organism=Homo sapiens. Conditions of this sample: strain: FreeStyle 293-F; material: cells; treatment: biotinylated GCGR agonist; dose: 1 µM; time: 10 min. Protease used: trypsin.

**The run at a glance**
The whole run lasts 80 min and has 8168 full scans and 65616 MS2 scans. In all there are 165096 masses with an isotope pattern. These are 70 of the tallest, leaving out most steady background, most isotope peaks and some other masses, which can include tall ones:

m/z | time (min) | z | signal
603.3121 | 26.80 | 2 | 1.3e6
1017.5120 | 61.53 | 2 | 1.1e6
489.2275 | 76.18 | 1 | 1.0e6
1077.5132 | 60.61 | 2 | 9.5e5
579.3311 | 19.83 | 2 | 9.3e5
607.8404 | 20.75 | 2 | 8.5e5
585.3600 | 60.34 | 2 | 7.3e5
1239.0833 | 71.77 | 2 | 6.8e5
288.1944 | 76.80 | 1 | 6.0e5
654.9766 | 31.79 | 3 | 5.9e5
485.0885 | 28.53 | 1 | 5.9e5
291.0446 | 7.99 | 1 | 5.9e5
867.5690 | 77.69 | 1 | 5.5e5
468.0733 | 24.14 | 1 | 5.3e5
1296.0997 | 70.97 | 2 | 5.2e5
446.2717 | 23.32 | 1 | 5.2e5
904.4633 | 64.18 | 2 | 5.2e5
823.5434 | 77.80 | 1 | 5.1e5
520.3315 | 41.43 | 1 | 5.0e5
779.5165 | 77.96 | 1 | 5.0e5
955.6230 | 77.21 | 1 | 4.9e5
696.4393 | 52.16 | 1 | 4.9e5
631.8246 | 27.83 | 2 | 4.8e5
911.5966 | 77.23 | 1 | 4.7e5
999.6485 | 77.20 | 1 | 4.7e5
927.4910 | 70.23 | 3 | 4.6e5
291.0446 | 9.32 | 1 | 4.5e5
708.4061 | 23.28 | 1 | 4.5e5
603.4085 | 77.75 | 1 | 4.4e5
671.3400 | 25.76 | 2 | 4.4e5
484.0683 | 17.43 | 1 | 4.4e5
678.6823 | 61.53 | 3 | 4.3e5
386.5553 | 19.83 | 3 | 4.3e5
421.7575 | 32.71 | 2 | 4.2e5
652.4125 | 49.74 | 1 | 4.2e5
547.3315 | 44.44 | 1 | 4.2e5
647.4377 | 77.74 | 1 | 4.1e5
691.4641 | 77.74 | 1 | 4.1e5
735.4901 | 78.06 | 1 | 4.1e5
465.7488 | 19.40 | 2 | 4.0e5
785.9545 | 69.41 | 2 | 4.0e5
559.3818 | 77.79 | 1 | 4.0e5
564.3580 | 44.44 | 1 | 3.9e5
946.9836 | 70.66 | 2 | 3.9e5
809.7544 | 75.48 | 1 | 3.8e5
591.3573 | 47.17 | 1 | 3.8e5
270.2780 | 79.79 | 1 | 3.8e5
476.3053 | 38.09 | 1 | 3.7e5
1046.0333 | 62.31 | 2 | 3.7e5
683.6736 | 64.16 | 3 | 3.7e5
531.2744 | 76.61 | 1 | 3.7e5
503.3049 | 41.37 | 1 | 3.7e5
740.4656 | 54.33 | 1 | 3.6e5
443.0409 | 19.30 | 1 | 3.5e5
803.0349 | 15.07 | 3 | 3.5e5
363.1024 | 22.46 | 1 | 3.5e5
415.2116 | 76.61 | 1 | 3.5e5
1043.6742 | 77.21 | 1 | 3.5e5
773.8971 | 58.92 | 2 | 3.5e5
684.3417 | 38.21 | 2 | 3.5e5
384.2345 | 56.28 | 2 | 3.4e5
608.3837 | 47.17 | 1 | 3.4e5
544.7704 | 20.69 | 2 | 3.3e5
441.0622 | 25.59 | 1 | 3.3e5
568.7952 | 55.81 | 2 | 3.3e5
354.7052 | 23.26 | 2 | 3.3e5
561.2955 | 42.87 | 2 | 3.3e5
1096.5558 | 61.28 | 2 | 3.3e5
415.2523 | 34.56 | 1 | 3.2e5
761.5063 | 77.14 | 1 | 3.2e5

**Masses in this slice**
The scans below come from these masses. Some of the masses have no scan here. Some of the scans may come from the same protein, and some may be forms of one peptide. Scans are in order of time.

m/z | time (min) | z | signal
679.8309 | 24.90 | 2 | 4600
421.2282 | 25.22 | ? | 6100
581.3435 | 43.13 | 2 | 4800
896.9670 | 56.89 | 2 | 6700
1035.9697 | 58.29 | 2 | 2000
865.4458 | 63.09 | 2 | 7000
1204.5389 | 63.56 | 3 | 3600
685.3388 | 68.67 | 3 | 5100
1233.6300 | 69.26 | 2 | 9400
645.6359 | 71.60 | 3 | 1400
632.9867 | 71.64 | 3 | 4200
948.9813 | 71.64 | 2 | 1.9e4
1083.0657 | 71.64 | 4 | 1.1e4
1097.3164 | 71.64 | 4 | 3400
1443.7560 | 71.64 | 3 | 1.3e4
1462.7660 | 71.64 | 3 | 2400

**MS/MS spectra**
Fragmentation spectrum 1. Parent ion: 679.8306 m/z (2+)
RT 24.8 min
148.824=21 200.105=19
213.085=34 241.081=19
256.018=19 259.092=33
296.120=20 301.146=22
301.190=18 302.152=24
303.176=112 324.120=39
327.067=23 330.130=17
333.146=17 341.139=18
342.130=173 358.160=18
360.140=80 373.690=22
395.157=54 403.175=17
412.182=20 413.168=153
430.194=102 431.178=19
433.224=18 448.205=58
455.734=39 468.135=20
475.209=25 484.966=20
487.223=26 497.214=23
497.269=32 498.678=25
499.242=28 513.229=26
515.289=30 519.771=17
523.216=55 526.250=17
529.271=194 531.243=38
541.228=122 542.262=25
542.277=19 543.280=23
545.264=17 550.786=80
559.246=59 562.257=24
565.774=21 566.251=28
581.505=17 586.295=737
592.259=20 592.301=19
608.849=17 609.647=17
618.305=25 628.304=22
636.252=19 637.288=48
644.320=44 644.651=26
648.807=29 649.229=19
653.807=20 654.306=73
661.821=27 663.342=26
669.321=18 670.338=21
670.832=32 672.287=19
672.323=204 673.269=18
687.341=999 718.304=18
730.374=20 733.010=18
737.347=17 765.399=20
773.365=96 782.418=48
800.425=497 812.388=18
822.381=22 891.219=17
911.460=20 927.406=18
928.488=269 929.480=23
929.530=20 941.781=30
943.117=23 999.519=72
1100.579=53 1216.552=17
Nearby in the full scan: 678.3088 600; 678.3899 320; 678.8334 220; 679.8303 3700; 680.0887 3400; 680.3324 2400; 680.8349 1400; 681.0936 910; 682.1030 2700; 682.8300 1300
Candidate: EETAQLTGPEAGR, secure, 99%
Source protein: Protein PRRC2A (PRRC2A, P48634)
Interpreted peaks: y3 = 303.18, y5 = 529.27, y6 = 586.30, y7 = 687.34, y8 = 800.43, y9 = 928.49, y10 = 999.52, y11 = 1100.58, y11^2 = 550.79, b2 = 259.09, b3 = 360.14, b4 = 431.18, b6 = 672.32, b7 = 773.37, y7-18 = 669.32, y8-18 = 782.42, y9-17 = 911.46, y9-18^2 = 455.73, y11-17^2 = 542.28, b2-18 = 241.08, b3-18 = 342.13, b4-18 = 413.17, b5-18 = 541.23, b6-18 = 654.31, b8-18 = 812.39, a6 = 644.32, prec-18^2 = 670.83, int. ETAQ = 430.19

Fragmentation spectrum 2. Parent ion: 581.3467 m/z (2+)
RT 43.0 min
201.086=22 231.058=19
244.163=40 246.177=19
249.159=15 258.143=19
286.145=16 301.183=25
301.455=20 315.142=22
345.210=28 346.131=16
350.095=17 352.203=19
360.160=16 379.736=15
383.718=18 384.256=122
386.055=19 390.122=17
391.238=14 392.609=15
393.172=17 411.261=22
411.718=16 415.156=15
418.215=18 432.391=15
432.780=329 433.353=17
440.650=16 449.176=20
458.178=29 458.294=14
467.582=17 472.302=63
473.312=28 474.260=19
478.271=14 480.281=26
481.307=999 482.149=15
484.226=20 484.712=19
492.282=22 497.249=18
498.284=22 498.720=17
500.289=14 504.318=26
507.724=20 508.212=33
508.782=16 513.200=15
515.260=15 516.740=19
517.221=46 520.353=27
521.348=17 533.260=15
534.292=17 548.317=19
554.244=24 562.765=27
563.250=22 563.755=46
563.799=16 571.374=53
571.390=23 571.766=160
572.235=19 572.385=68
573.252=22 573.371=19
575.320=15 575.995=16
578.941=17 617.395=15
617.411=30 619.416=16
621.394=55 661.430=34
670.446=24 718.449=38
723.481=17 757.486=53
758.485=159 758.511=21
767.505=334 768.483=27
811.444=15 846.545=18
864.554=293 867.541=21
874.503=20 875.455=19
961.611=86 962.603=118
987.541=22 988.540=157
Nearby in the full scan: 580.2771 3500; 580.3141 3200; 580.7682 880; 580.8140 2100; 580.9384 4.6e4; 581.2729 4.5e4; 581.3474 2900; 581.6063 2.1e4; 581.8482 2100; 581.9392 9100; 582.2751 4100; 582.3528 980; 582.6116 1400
Candidate: EAPPPVLLTPK, secure, 99%
Source protein: Protein PRRC2A (PRRC2A, P48634)
Interpreted peaks: y2 = 244.16, y3 = 345.21, y4 = 458.29, y5 = 571.37, y6 = 670.45, y7 = 767.51, y7^2 = 384.26, y8 = 864.55, y8^2 = 432.78, y9 = 961.61, y9^2 = 481.31, b2 = 201.09, y8-18 = 846.55, y9-18^2 = 472.30, int. PPPVL = 504.32, int. PPVLLT = 621.39

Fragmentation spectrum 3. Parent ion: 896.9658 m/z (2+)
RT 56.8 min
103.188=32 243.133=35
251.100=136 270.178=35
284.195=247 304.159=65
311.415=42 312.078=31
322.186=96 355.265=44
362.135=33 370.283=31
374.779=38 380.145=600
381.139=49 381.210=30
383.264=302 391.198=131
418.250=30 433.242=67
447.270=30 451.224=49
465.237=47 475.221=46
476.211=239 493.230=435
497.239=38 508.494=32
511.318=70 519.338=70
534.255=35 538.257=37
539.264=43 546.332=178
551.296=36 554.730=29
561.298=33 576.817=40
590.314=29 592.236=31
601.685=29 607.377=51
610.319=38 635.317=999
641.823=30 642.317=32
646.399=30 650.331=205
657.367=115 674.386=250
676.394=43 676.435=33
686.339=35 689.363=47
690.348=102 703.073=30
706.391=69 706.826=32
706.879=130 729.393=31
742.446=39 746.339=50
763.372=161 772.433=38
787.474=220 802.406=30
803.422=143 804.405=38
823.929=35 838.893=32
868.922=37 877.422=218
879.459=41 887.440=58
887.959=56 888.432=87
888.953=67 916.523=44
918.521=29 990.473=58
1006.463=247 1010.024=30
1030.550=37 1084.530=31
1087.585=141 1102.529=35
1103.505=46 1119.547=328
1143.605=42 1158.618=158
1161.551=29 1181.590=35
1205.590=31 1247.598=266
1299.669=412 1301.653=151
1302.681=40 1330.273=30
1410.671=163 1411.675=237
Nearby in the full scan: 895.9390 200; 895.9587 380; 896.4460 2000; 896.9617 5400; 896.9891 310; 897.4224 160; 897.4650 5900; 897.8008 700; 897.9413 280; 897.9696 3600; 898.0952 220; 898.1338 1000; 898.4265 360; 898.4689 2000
Candidate: GLIVYQLENQPSEFR, secure, 99%
Source protein: mRNA export factor RAE1 (RAE1, P78406)
Interpreted peaks: y2 = 322.19, y3 = 451.22, y4 = 538.26, y5 = 635.32, y6 = 763.37, y7 = 877.42, y8 = 1006.46, y9 = 1119.55, y10 = 1247.60, y11 = 1410.67, b3 = 284.20, b4 = 383.26, b5 = 546.33, b6 = 674.39, b7 = 787.47, b8 = 916.52, b9 = 1030.55, b10 = 1158.62, y6-17 = 746.34, y9-17 = 1102.53, b6-17 = 657.37, prec-18^2 = 887.96, int. LE = 243.13, int. VYQ = 391.20, int. YQLE = 534.26, y11 13C = 1411.68

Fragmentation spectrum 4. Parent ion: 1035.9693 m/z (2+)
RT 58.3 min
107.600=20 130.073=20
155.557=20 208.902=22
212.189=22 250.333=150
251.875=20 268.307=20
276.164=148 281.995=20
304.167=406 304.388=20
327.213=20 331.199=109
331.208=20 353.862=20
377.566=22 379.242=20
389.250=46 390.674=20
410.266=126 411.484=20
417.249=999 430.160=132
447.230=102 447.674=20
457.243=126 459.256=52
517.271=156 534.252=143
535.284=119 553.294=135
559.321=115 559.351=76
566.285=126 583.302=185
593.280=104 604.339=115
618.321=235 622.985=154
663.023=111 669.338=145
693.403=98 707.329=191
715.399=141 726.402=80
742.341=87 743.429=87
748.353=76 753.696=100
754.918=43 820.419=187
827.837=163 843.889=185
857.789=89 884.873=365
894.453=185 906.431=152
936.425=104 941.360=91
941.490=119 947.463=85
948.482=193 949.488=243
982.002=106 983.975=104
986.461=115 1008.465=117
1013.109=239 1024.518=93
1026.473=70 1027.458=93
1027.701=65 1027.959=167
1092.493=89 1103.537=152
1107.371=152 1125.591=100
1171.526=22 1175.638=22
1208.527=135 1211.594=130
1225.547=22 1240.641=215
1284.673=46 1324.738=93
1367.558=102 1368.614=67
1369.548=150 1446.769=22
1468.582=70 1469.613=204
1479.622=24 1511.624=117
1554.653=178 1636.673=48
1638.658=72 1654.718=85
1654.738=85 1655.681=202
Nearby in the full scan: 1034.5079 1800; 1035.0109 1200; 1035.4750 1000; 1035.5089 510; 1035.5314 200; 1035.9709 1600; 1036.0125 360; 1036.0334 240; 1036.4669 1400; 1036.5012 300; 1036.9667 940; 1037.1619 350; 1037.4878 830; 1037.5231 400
Candidate: (cam)-VFIWTC(cam)DDASSNTWSPK, favoured, 75%
Source protein: Protein SEC13 homolog (SEC13, P55735), if the peptide is right
Interpreted peaks: y3 = 331.20, y4 = 517.27, y5 = 618.32, y8 = 906.43, y10 = 1092.49, y12 = 1367.56, y13 = 1468.58, y14^2 = 827.84, b2 = 304.17, b3 = 417.25, b13 = 1554.65, y14-18 = 1636.67, a3 = 389.25, prec-17^2 = 1027.46, prec-17^2 13C = 1027.96

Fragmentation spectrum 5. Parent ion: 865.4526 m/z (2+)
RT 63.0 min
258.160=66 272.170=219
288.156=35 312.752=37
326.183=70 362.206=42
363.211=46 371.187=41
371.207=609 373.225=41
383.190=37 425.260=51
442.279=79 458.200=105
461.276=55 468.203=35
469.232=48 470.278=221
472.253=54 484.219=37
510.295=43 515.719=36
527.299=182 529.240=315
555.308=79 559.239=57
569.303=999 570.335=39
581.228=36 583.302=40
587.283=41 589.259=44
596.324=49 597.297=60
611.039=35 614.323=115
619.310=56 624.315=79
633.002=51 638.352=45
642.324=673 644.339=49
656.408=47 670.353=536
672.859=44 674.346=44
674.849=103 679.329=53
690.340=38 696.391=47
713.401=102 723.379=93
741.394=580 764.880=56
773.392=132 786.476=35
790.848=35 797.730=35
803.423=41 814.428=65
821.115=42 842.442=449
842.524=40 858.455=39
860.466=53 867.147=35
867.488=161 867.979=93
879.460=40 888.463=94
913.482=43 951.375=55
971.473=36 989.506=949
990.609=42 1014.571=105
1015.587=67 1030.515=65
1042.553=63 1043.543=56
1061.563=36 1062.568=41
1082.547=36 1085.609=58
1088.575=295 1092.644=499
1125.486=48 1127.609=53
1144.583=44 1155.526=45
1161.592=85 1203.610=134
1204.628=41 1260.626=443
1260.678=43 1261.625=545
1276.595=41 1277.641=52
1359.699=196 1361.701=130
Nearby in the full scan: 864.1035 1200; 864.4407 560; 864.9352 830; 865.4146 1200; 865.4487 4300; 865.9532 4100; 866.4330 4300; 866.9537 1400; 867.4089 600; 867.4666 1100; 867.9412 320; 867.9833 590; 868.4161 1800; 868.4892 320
Candidate: LAWVGDVFTATPAEPR, secure, 99%
Source protein: Protein PRRC2A (PRRC2A, P48634)
Interpreted peaks: y2 = 272.17, y4 = 472.25, y5 = 569.30, y6 = 670.35, y8 = 842.44, y10 = 1088.58, y11 = 1203.61, y12 = 1260.63, y13 = 1359.70, y14^2 = 773.39, b3 = 371.21, b4 = 470.28, b5 = 527.30, b6 = 642.32, b7 = 741.39, b8 = 888.46, b9 = 989.51, b11 = 1161.59, y14-17^2 = 764.88, b6-18 = 624.32, b7-18 = 723.38, b10-18 = 1042.55, a4 = 442.28, a7 = 713.40, a8 = 860.47, y12 13C = 1261.63

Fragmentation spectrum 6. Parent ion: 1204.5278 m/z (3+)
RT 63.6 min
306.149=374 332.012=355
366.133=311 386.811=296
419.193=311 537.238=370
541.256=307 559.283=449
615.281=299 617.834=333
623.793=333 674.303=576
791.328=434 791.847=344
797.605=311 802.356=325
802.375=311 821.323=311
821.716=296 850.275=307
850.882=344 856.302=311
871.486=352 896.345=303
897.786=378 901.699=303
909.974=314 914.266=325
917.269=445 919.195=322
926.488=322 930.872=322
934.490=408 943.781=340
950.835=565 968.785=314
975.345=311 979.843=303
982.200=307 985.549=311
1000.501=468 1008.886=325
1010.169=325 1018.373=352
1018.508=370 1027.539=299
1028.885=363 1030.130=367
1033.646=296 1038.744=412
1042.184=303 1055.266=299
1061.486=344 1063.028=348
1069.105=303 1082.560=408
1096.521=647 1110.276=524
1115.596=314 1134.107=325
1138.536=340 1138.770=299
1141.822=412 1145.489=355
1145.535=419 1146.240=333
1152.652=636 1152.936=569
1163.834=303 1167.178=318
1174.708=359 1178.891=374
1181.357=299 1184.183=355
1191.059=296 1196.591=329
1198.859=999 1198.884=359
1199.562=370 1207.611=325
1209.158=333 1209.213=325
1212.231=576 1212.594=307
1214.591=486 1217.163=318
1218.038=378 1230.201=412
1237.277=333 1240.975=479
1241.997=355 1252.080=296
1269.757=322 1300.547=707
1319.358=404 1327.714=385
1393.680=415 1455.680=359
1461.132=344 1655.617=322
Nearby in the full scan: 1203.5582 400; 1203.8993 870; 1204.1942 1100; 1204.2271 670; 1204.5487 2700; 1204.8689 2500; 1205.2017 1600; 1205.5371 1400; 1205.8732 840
Candidate: no confident match

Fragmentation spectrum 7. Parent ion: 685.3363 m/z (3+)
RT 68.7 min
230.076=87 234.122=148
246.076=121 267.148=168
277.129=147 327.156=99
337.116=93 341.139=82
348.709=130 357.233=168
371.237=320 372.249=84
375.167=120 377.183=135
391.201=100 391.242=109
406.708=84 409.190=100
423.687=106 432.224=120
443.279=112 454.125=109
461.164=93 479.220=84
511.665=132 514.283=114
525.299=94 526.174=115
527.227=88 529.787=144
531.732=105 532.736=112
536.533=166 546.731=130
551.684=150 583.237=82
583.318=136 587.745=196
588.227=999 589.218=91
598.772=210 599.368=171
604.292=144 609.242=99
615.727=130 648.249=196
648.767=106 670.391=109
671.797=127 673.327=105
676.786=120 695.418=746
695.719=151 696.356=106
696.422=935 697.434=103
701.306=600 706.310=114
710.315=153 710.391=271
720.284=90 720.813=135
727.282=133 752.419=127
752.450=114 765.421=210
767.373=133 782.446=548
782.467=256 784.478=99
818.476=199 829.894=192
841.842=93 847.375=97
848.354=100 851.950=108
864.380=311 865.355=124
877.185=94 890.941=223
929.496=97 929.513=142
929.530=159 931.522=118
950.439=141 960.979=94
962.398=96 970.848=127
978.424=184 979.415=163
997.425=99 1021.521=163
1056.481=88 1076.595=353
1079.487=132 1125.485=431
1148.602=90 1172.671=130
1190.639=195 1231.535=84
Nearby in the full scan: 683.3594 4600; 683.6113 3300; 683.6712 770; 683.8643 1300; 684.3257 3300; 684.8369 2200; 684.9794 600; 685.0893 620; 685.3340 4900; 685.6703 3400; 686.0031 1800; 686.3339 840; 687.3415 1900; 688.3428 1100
Candidate: (cam)-ATENDIYNFFSPLNPVR, favoured, 65%
Source protein: Heterogeneous nuclear ribonucleoprotein H (HNRNPH1, P31943) (or a close relative), if the peptide is right
Interpreted peaks: y3 = 371.24, y6 = 695.42, y7 = 782.45, y8 = 929.51, y9 = 1076.60, y10 = 1190.64, b5 = 588.23, b6 = 701.31, b7 = 864.38, b8 = 978.42, b9 = 1125.49, y7-17 = 765.42, y9-18^2 = 529.79, b3-18 = 341.14, int. NFF = 409.19

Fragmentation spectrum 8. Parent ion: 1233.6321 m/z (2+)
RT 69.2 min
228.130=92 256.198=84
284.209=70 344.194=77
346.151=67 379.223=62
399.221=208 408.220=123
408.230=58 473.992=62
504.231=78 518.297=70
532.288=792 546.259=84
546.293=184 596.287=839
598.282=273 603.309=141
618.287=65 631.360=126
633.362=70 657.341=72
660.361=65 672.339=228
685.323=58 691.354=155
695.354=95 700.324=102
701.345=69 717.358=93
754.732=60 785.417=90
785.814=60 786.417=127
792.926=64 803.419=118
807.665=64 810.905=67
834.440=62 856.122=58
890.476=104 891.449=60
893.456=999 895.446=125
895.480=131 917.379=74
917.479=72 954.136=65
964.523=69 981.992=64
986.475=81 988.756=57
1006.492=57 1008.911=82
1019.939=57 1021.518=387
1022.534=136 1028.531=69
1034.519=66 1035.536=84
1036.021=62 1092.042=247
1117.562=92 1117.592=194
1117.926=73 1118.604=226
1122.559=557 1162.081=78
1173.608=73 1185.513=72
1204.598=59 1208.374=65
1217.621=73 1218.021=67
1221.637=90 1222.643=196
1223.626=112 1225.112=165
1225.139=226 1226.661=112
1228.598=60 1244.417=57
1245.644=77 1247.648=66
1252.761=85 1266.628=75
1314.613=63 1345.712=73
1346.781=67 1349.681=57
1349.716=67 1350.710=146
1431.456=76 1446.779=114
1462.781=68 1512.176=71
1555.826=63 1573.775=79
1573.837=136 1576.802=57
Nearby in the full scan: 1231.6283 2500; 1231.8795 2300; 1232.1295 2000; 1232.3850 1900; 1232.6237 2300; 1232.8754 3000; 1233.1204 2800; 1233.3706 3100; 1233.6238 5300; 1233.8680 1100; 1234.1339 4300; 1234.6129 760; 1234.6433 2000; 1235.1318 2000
Candidate: (cam)-LLDFGSLSNLQVTQPTVGMNFK, favoured, 70%
Source protein: Small ribosomal subunit protein eS17 (RPS17, P08708), if the peptide is right
Interpreted peaks: y3 = 408.22, y5 = 596.29, y6 = 695.35, y8 = 893.46, y9 = 1021.52, y10 = 1122.56, y11 = 1221.64, y12 = 1349.68, y13 = 1462.78, y14 = 1576.80, y19^2 = 1034.52, y20^2 = 1092.04, b3 = 399.22, b4 = 546.29, b5 = 603.31, b7 = 803.42, b8 = 890.48, b10 = 1117.59, b11 = 1245.64, b14 = 1573.84, y11-17 = 1204.60, b6-18 = 672.34, b7-18 = 785.42, b9-18 = 986.48, b11-17 = 1228.60, b14-18 = 1555.83, a2 = 256.20, a4 = 518.30, prec-17^2 = 1225.11, b10 13C = 1118.60

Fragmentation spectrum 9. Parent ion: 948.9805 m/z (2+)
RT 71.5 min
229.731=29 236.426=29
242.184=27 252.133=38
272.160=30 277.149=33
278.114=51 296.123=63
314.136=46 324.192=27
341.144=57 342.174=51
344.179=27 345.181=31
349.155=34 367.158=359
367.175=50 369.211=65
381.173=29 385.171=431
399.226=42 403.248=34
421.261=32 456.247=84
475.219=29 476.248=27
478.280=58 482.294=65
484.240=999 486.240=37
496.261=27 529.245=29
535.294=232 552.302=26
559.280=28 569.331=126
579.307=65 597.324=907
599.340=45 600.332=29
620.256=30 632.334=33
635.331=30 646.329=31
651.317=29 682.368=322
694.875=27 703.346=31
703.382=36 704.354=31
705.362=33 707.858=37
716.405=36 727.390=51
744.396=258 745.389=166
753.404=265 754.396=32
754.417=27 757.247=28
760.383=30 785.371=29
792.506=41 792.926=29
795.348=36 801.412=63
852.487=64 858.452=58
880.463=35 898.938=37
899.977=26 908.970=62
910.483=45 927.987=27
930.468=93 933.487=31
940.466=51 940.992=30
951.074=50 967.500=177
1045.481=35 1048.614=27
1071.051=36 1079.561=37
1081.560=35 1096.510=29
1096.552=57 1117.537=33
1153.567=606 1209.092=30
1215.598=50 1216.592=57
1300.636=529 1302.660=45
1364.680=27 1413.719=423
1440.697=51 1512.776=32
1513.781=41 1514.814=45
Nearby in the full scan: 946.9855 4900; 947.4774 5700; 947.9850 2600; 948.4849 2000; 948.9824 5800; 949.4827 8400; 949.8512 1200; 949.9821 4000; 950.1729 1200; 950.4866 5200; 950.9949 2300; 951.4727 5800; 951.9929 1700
Candidate: DPTAVIFGEDVAFGGVFR, secure, 98%
Source protein: 2-oxoisovalerate dehydrogenase subunit beta, mitochondrial (BCKDHB, P21953)
Interpreted peaks: y3 = 421.26, y4 = 478.28, y5 = 535.29, y6 = 682.37, y7 = 753.40, y8 = 852.49, y9 = 967.50, y10 = 1096.55, y11 = 1153.57, y12 = 1300.64, y13 = 1413.72, y14 = 1512.78, b3 = 314.14, b4 = 385.17, b5 = 484.24, b6 = 597.32, b7 = 744.40, b8 = 801.41, b9 = 930.47, b10 = 1045.48, b12 = 1215.60, y3-18 = 403.25, b3-18 = 296.12, b4-18 = 367.16, b6-18 = 579.31, a5 = 456.25, a6 = 569.33, a7 = 716.41, prec-17^2 = 940.47, int. TAV = 272.16, b12 13C = 1216.59, y14 13C = 1513.78

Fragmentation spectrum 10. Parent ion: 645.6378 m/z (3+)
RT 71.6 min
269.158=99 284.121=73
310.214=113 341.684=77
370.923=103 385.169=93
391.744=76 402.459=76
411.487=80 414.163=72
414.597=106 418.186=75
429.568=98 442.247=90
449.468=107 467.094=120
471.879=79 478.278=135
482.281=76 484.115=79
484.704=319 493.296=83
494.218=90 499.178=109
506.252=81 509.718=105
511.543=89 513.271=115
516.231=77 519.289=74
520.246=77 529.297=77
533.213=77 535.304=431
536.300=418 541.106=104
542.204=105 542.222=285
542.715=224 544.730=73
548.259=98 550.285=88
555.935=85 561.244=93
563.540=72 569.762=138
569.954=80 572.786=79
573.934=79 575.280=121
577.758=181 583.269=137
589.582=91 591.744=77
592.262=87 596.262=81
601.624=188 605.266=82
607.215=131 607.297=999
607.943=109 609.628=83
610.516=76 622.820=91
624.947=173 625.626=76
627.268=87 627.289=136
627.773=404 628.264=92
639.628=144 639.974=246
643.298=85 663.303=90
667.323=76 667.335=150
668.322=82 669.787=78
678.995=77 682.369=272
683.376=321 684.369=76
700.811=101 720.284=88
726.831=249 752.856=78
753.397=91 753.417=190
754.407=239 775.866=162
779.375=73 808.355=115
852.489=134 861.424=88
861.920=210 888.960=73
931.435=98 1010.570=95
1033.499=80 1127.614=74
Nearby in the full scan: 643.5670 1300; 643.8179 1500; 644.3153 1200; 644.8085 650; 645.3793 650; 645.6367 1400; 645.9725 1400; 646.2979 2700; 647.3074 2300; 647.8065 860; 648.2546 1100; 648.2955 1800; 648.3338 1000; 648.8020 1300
Relative to scan 9, the neutral mass is about 37.95 Da heavier. Recurring here: scan 9's b4, y4, y5, y6, y7 and y8.
Candidate: DPTAVIFGEDVAFGGVFR with a calcium ion in place of two protons (+37.947 Da) (unlocalised), probable, 90%
Source protein: 2-oxoisovalerate dehydrogenase subunit beta, mitochondrial (BCKDHB, P21953)
Interpreted peaks: y4 = 478.28, y5 = 535.30, y6 = 682.37, y6^2 = 341.68, y7 = 753.40, y8 = 852.49, y11^2 = 596.26, y12^2 = 669.79, y14^2 = 775.87, y16^2 = 861.92, y17^3 = 607.30, b4 = 385.17, prec-18^3 = 639.63, prec-17^3 = 639.97

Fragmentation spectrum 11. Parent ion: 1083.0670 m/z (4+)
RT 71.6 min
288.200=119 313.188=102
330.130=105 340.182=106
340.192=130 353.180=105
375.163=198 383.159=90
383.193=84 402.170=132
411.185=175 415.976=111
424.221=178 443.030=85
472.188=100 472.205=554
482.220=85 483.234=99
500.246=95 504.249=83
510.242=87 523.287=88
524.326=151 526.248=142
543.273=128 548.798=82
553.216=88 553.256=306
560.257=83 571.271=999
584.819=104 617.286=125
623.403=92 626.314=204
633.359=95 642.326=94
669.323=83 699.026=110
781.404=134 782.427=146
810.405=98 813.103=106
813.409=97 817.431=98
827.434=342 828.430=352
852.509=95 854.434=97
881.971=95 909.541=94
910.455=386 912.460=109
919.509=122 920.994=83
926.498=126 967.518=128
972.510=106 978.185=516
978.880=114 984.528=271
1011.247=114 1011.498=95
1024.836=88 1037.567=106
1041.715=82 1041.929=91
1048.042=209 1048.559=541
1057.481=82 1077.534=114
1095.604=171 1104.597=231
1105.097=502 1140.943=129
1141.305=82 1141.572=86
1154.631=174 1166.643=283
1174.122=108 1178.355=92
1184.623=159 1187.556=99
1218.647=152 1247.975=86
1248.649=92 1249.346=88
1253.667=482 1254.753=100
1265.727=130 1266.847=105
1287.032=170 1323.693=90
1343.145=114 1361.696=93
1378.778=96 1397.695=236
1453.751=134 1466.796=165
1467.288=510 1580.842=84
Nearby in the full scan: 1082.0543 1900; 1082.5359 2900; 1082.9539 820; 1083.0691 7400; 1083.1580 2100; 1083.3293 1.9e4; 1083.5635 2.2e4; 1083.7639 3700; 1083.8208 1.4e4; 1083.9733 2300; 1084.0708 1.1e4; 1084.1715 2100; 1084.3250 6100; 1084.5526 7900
Candidate: AAAEEVPIEPYNIPLSQAEVIQEGSDVTLVAWGTQVHVIR, probable, 90%
Source protein: 2-oxoisovalerate dehydrogenase subunit beta, mitochondrial (BCKDHB, P21953)
Interpreted peaks: y2 = 288.20, y4 = 524.33, y5 = 623.40, y7 = 852.51, y8 = 909.54, y9 = 1095.60, y10 = 1166.64, y11 = 1265.73, y11^2 = 633.36, y12 = 1378.78, y17^2 = 919.51, y19^2 = 1048.04, y19^3 = 699.03, y20^2 = 1104.60, y22^2 = 1218.65, y25^2 = 1361.70, y27^2 = 1466.80, y27^3 = 978.19, y34^3 = 1253.67, b5 = 472.21, b6 = 571.27, b8 = 781.40, b9 = 910.46, b13 = 1397.70, y16-18^2 = 881.97, b6-18 = 553.26, a6 = 543.27, int. AEE = 330.13, int. PLSQAE = 626.31, y20^2 13C = 1105.10, y27^2 13C = 1467.29

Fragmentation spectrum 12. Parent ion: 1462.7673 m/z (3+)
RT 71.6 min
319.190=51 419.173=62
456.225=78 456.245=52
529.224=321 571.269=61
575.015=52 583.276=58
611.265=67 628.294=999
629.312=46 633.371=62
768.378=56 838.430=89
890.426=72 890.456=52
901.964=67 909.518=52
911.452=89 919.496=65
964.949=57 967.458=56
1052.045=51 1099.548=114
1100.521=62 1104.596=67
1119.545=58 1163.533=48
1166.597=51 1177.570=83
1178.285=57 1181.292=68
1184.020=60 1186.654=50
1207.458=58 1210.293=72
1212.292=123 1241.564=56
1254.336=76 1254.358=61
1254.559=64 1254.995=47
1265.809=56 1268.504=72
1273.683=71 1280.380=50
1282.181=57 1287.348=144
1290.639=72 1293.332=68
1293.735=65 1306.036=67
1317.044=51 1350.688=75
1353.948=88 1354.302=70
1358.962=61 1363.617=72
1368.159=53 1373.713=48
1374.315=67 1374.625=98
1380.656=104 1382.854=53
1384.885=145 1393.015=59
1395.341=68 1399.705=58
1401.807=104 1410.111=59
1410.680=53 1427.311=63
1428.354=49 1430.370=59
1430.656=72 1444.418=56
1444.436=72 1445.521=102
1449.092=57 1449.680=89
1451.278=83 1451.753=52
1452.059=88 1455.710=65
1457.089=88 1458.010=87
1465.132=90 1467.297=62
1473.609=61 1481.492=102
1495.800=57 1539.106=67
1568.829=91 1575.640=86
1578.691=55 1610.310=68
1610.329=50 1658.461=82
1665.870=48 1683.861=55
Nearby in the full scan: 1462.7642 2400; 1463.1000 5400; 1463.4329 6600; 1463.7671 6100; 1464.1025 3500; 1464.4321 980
Candidate: (cam)-AAAEEVPIEPYNIPLSQAEVIQEGSDVTLVAWGTQVHVIR, outside chance, 35%
Source protein: 2-oxoisovalerate dehydrogenase subunit beta, mitochondrial (BCKDHB, P21953), if the peptide is right
Interpreted peaks: y8 = 909.52, y11^2 = 633.37, y17^2 = 919.50, y20^2 = 1104.60, b5 = 529.22, b6 = 628.29, b8 = 838.43, b9 = 967.46, prec-17^3 = 1457.09

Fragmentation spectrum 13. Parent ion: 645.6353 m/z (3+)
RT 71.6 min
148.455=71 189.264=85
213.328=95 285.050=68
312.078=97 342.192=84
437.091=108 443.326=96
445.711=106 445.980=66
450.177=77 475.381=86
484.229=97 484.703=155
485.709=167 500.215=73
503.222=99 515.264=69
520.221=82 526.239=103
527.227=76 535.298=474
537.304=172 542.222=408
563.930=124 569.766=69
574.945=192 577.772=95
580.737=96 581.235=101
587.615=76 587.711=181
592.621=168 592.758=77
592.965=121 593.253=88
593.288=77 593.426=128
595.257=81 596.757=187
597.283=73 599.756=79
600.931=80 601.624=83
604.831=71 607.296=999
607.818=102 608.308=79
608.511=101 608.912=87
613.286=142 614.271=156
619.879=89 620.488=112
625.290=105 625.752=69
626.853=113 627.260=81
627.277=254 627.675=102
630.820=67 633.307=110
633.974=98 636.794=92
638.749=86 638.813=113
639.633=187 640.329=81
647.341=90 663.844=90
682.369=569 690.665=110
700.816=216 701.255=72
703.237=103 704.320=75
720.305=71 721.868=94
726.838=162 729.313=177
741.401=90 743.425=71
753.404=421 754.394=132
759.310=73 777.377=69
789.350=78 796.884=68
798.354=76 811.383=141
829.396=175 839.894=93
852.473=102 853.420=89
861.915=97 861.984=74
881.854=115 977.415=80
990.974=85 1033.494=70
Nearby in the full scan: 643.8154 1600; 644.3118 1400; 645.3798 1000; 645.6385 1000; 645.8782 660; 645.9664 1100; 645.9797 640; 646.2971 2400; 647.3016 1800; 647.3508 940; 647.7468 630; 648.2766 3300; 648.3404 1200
Candidate: DPTAVIFGEDVAFGGVFR, carrying a calcium ion in place of two protons (+37.947 Da) at an undetermined site, uncertain, 40%
Source protein: 2-oxoisovalerate dehydrogenase subunit beta, mitochondrial (BCKDHB, P21953), if the peptide is right
Interpreted peaks: y5 = 535.30, y6 = 682.37, y7 = 753.40, y8 = 852.47, y9^2 = 503.22, y15^2 = 811.38, y16^2 = 861.92, y16^3 = 574.95, y17^3 = 607.30, prec-18^3 = 639.63

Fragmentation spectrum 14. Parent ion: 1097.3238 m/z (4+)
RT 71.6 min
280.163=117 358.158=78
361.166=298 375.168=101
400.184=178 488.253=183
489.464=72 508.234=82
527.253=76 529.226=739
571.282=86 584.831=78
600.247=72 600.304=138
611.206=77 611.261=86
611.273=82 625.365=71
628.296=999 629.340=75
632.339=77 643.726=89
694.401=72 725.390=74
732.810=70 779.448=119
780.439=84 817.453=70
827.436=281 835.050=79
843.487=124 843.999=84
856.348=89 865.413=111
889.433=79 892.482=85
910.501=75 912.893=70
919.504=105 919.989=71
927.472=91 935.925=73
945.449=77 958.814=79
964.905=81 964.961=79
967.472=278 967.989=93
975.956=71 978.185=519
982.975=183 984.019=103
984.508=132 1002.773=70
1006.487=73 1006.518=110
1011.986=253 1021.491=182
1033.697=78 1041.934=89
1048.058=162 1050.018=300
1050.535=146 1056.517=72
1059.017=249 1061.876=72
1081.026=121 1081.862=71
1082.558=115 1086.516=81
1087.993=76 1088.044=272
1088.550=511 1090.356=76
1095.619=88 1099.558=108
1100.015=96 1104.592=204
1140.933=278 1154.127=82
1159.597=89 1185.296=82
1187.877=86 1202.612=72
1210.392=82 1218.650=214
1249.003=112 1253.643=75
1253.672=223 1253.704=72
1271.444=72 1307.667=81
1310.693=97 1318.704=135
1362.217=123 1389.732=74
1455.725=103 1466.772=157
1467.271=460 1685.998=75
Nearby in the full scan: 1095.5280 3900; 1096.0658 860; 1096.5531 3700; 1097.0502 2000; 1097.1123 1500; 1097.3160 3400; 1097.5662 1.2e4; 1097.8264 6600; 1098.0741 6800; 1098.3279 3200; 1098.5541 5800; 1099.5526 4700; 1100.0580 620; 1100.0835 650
Candidate: (cam)-AAAEEVPIEPYNIPLSQAEVIQEGSDVTLVAWGTQVHVIR, uncertain, 40%
Source protein: 2-oxoisovalerate dehydrogenase subunit beta, mitochondrial (BCKDHB, P21953), if the peptide is right
Interpreted peaks: y9 = 1095.62, y17^2 = 919.50, y18^2 = 984.02, y19^2 = 1048.06, y20^2 = 1104.59, y21^2 = 1154.13, y22^2 = 1218.65, y27^2 = 1466.77, y27^3 = 978.19, y34^3 = 1253.67, b4 = 400.18, b5 = 529.23, b6 = 628.30, b9 = 967.47, y17-18^2 = 910.50, a6 = 600.30, int. PYN = 375.17, int. PYNI = 488.25, y27^2 13C = 1467.27

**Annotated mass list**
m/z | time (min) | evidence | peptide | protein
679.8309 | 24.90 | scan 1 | EETAQLTGPEAGR | PRRC2A
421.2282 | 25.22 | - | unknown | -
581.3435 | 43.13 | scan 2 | EAPPPVLLTPK | PRRC2A
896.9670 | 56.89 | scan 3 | GLIVYQLENQPSEFR | RAE1
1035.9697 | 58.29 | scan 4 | (cam)-VFIWTC(cam)DDASSNTWSPK (uncertain) | SEC13, if the peptide is right
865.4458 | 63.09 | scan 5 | LAWVGDVFTATPAEPR | PRRC2A
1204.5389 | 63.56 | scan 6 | unknown | -
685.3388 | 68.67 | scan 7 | (cam)-ATENDIYNFFSPLNPVR (uncertain) | HNRNPH1 (or a close relative), if the peptide is right
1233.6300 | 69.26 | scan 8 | (cam)-LLDFGSLSNLQVTQPTVGMNFK (uncertain) | RPS17, if the peptide is right
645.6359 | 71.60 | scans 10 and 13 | DPTAVIFGEDVAFGGVFR and a calcium ion in place of two protons (+37.947 Da), position not fixed by the fragments | BCKDHB
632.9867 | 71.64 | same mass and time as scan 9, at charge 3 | DPTAVIFGEDVAFGGVFR | BCKDHB
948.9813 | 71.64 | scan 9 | DPTAVIFGEDVAFGGVFR | BCKDHB
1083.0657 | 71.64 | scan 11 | AAAEEVPIEPYNIPLSQAEVIQEGSDVTLVAWGTQVHVIR | BCKDHB
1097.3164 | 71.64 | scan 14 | (cam)-AAAEEVPIEPYNIPLSQAEVIQEGSDVTLVAWGTQVHVIR (only a guess) | BCKDHB, if the peptide is right
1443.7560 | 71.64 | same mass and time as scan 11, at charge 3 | AAAEEVPIEPYNIPLSQAEVIQEGSDVTLVAWGTQVHVIR | BCKDHB
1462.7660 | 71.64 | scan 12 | (cam)-AAAEEVPIEPYNIPLSQAEVIQEGSDVTLVAWGTQVHVIR (only a guess) | BCKDHB, if the peptide is right

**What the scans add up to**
- Scans 1, 2 and 5: 3 peptides of Protein PRRC2A (PRRC2A, P48634). These scans cover residues 789-804, 888-900 and 1339-1349 of its 2157 residues.
- Scans 9, 10 and 11: 2 peptides of 2-oxoisovalerate dehydrogenase subunit beta, mitochondrial (BCKDHB, P21953). These scans cover residues 88-105 and 246-285 of its 392 residues. Scans 12, 13 and 14 may belong here too.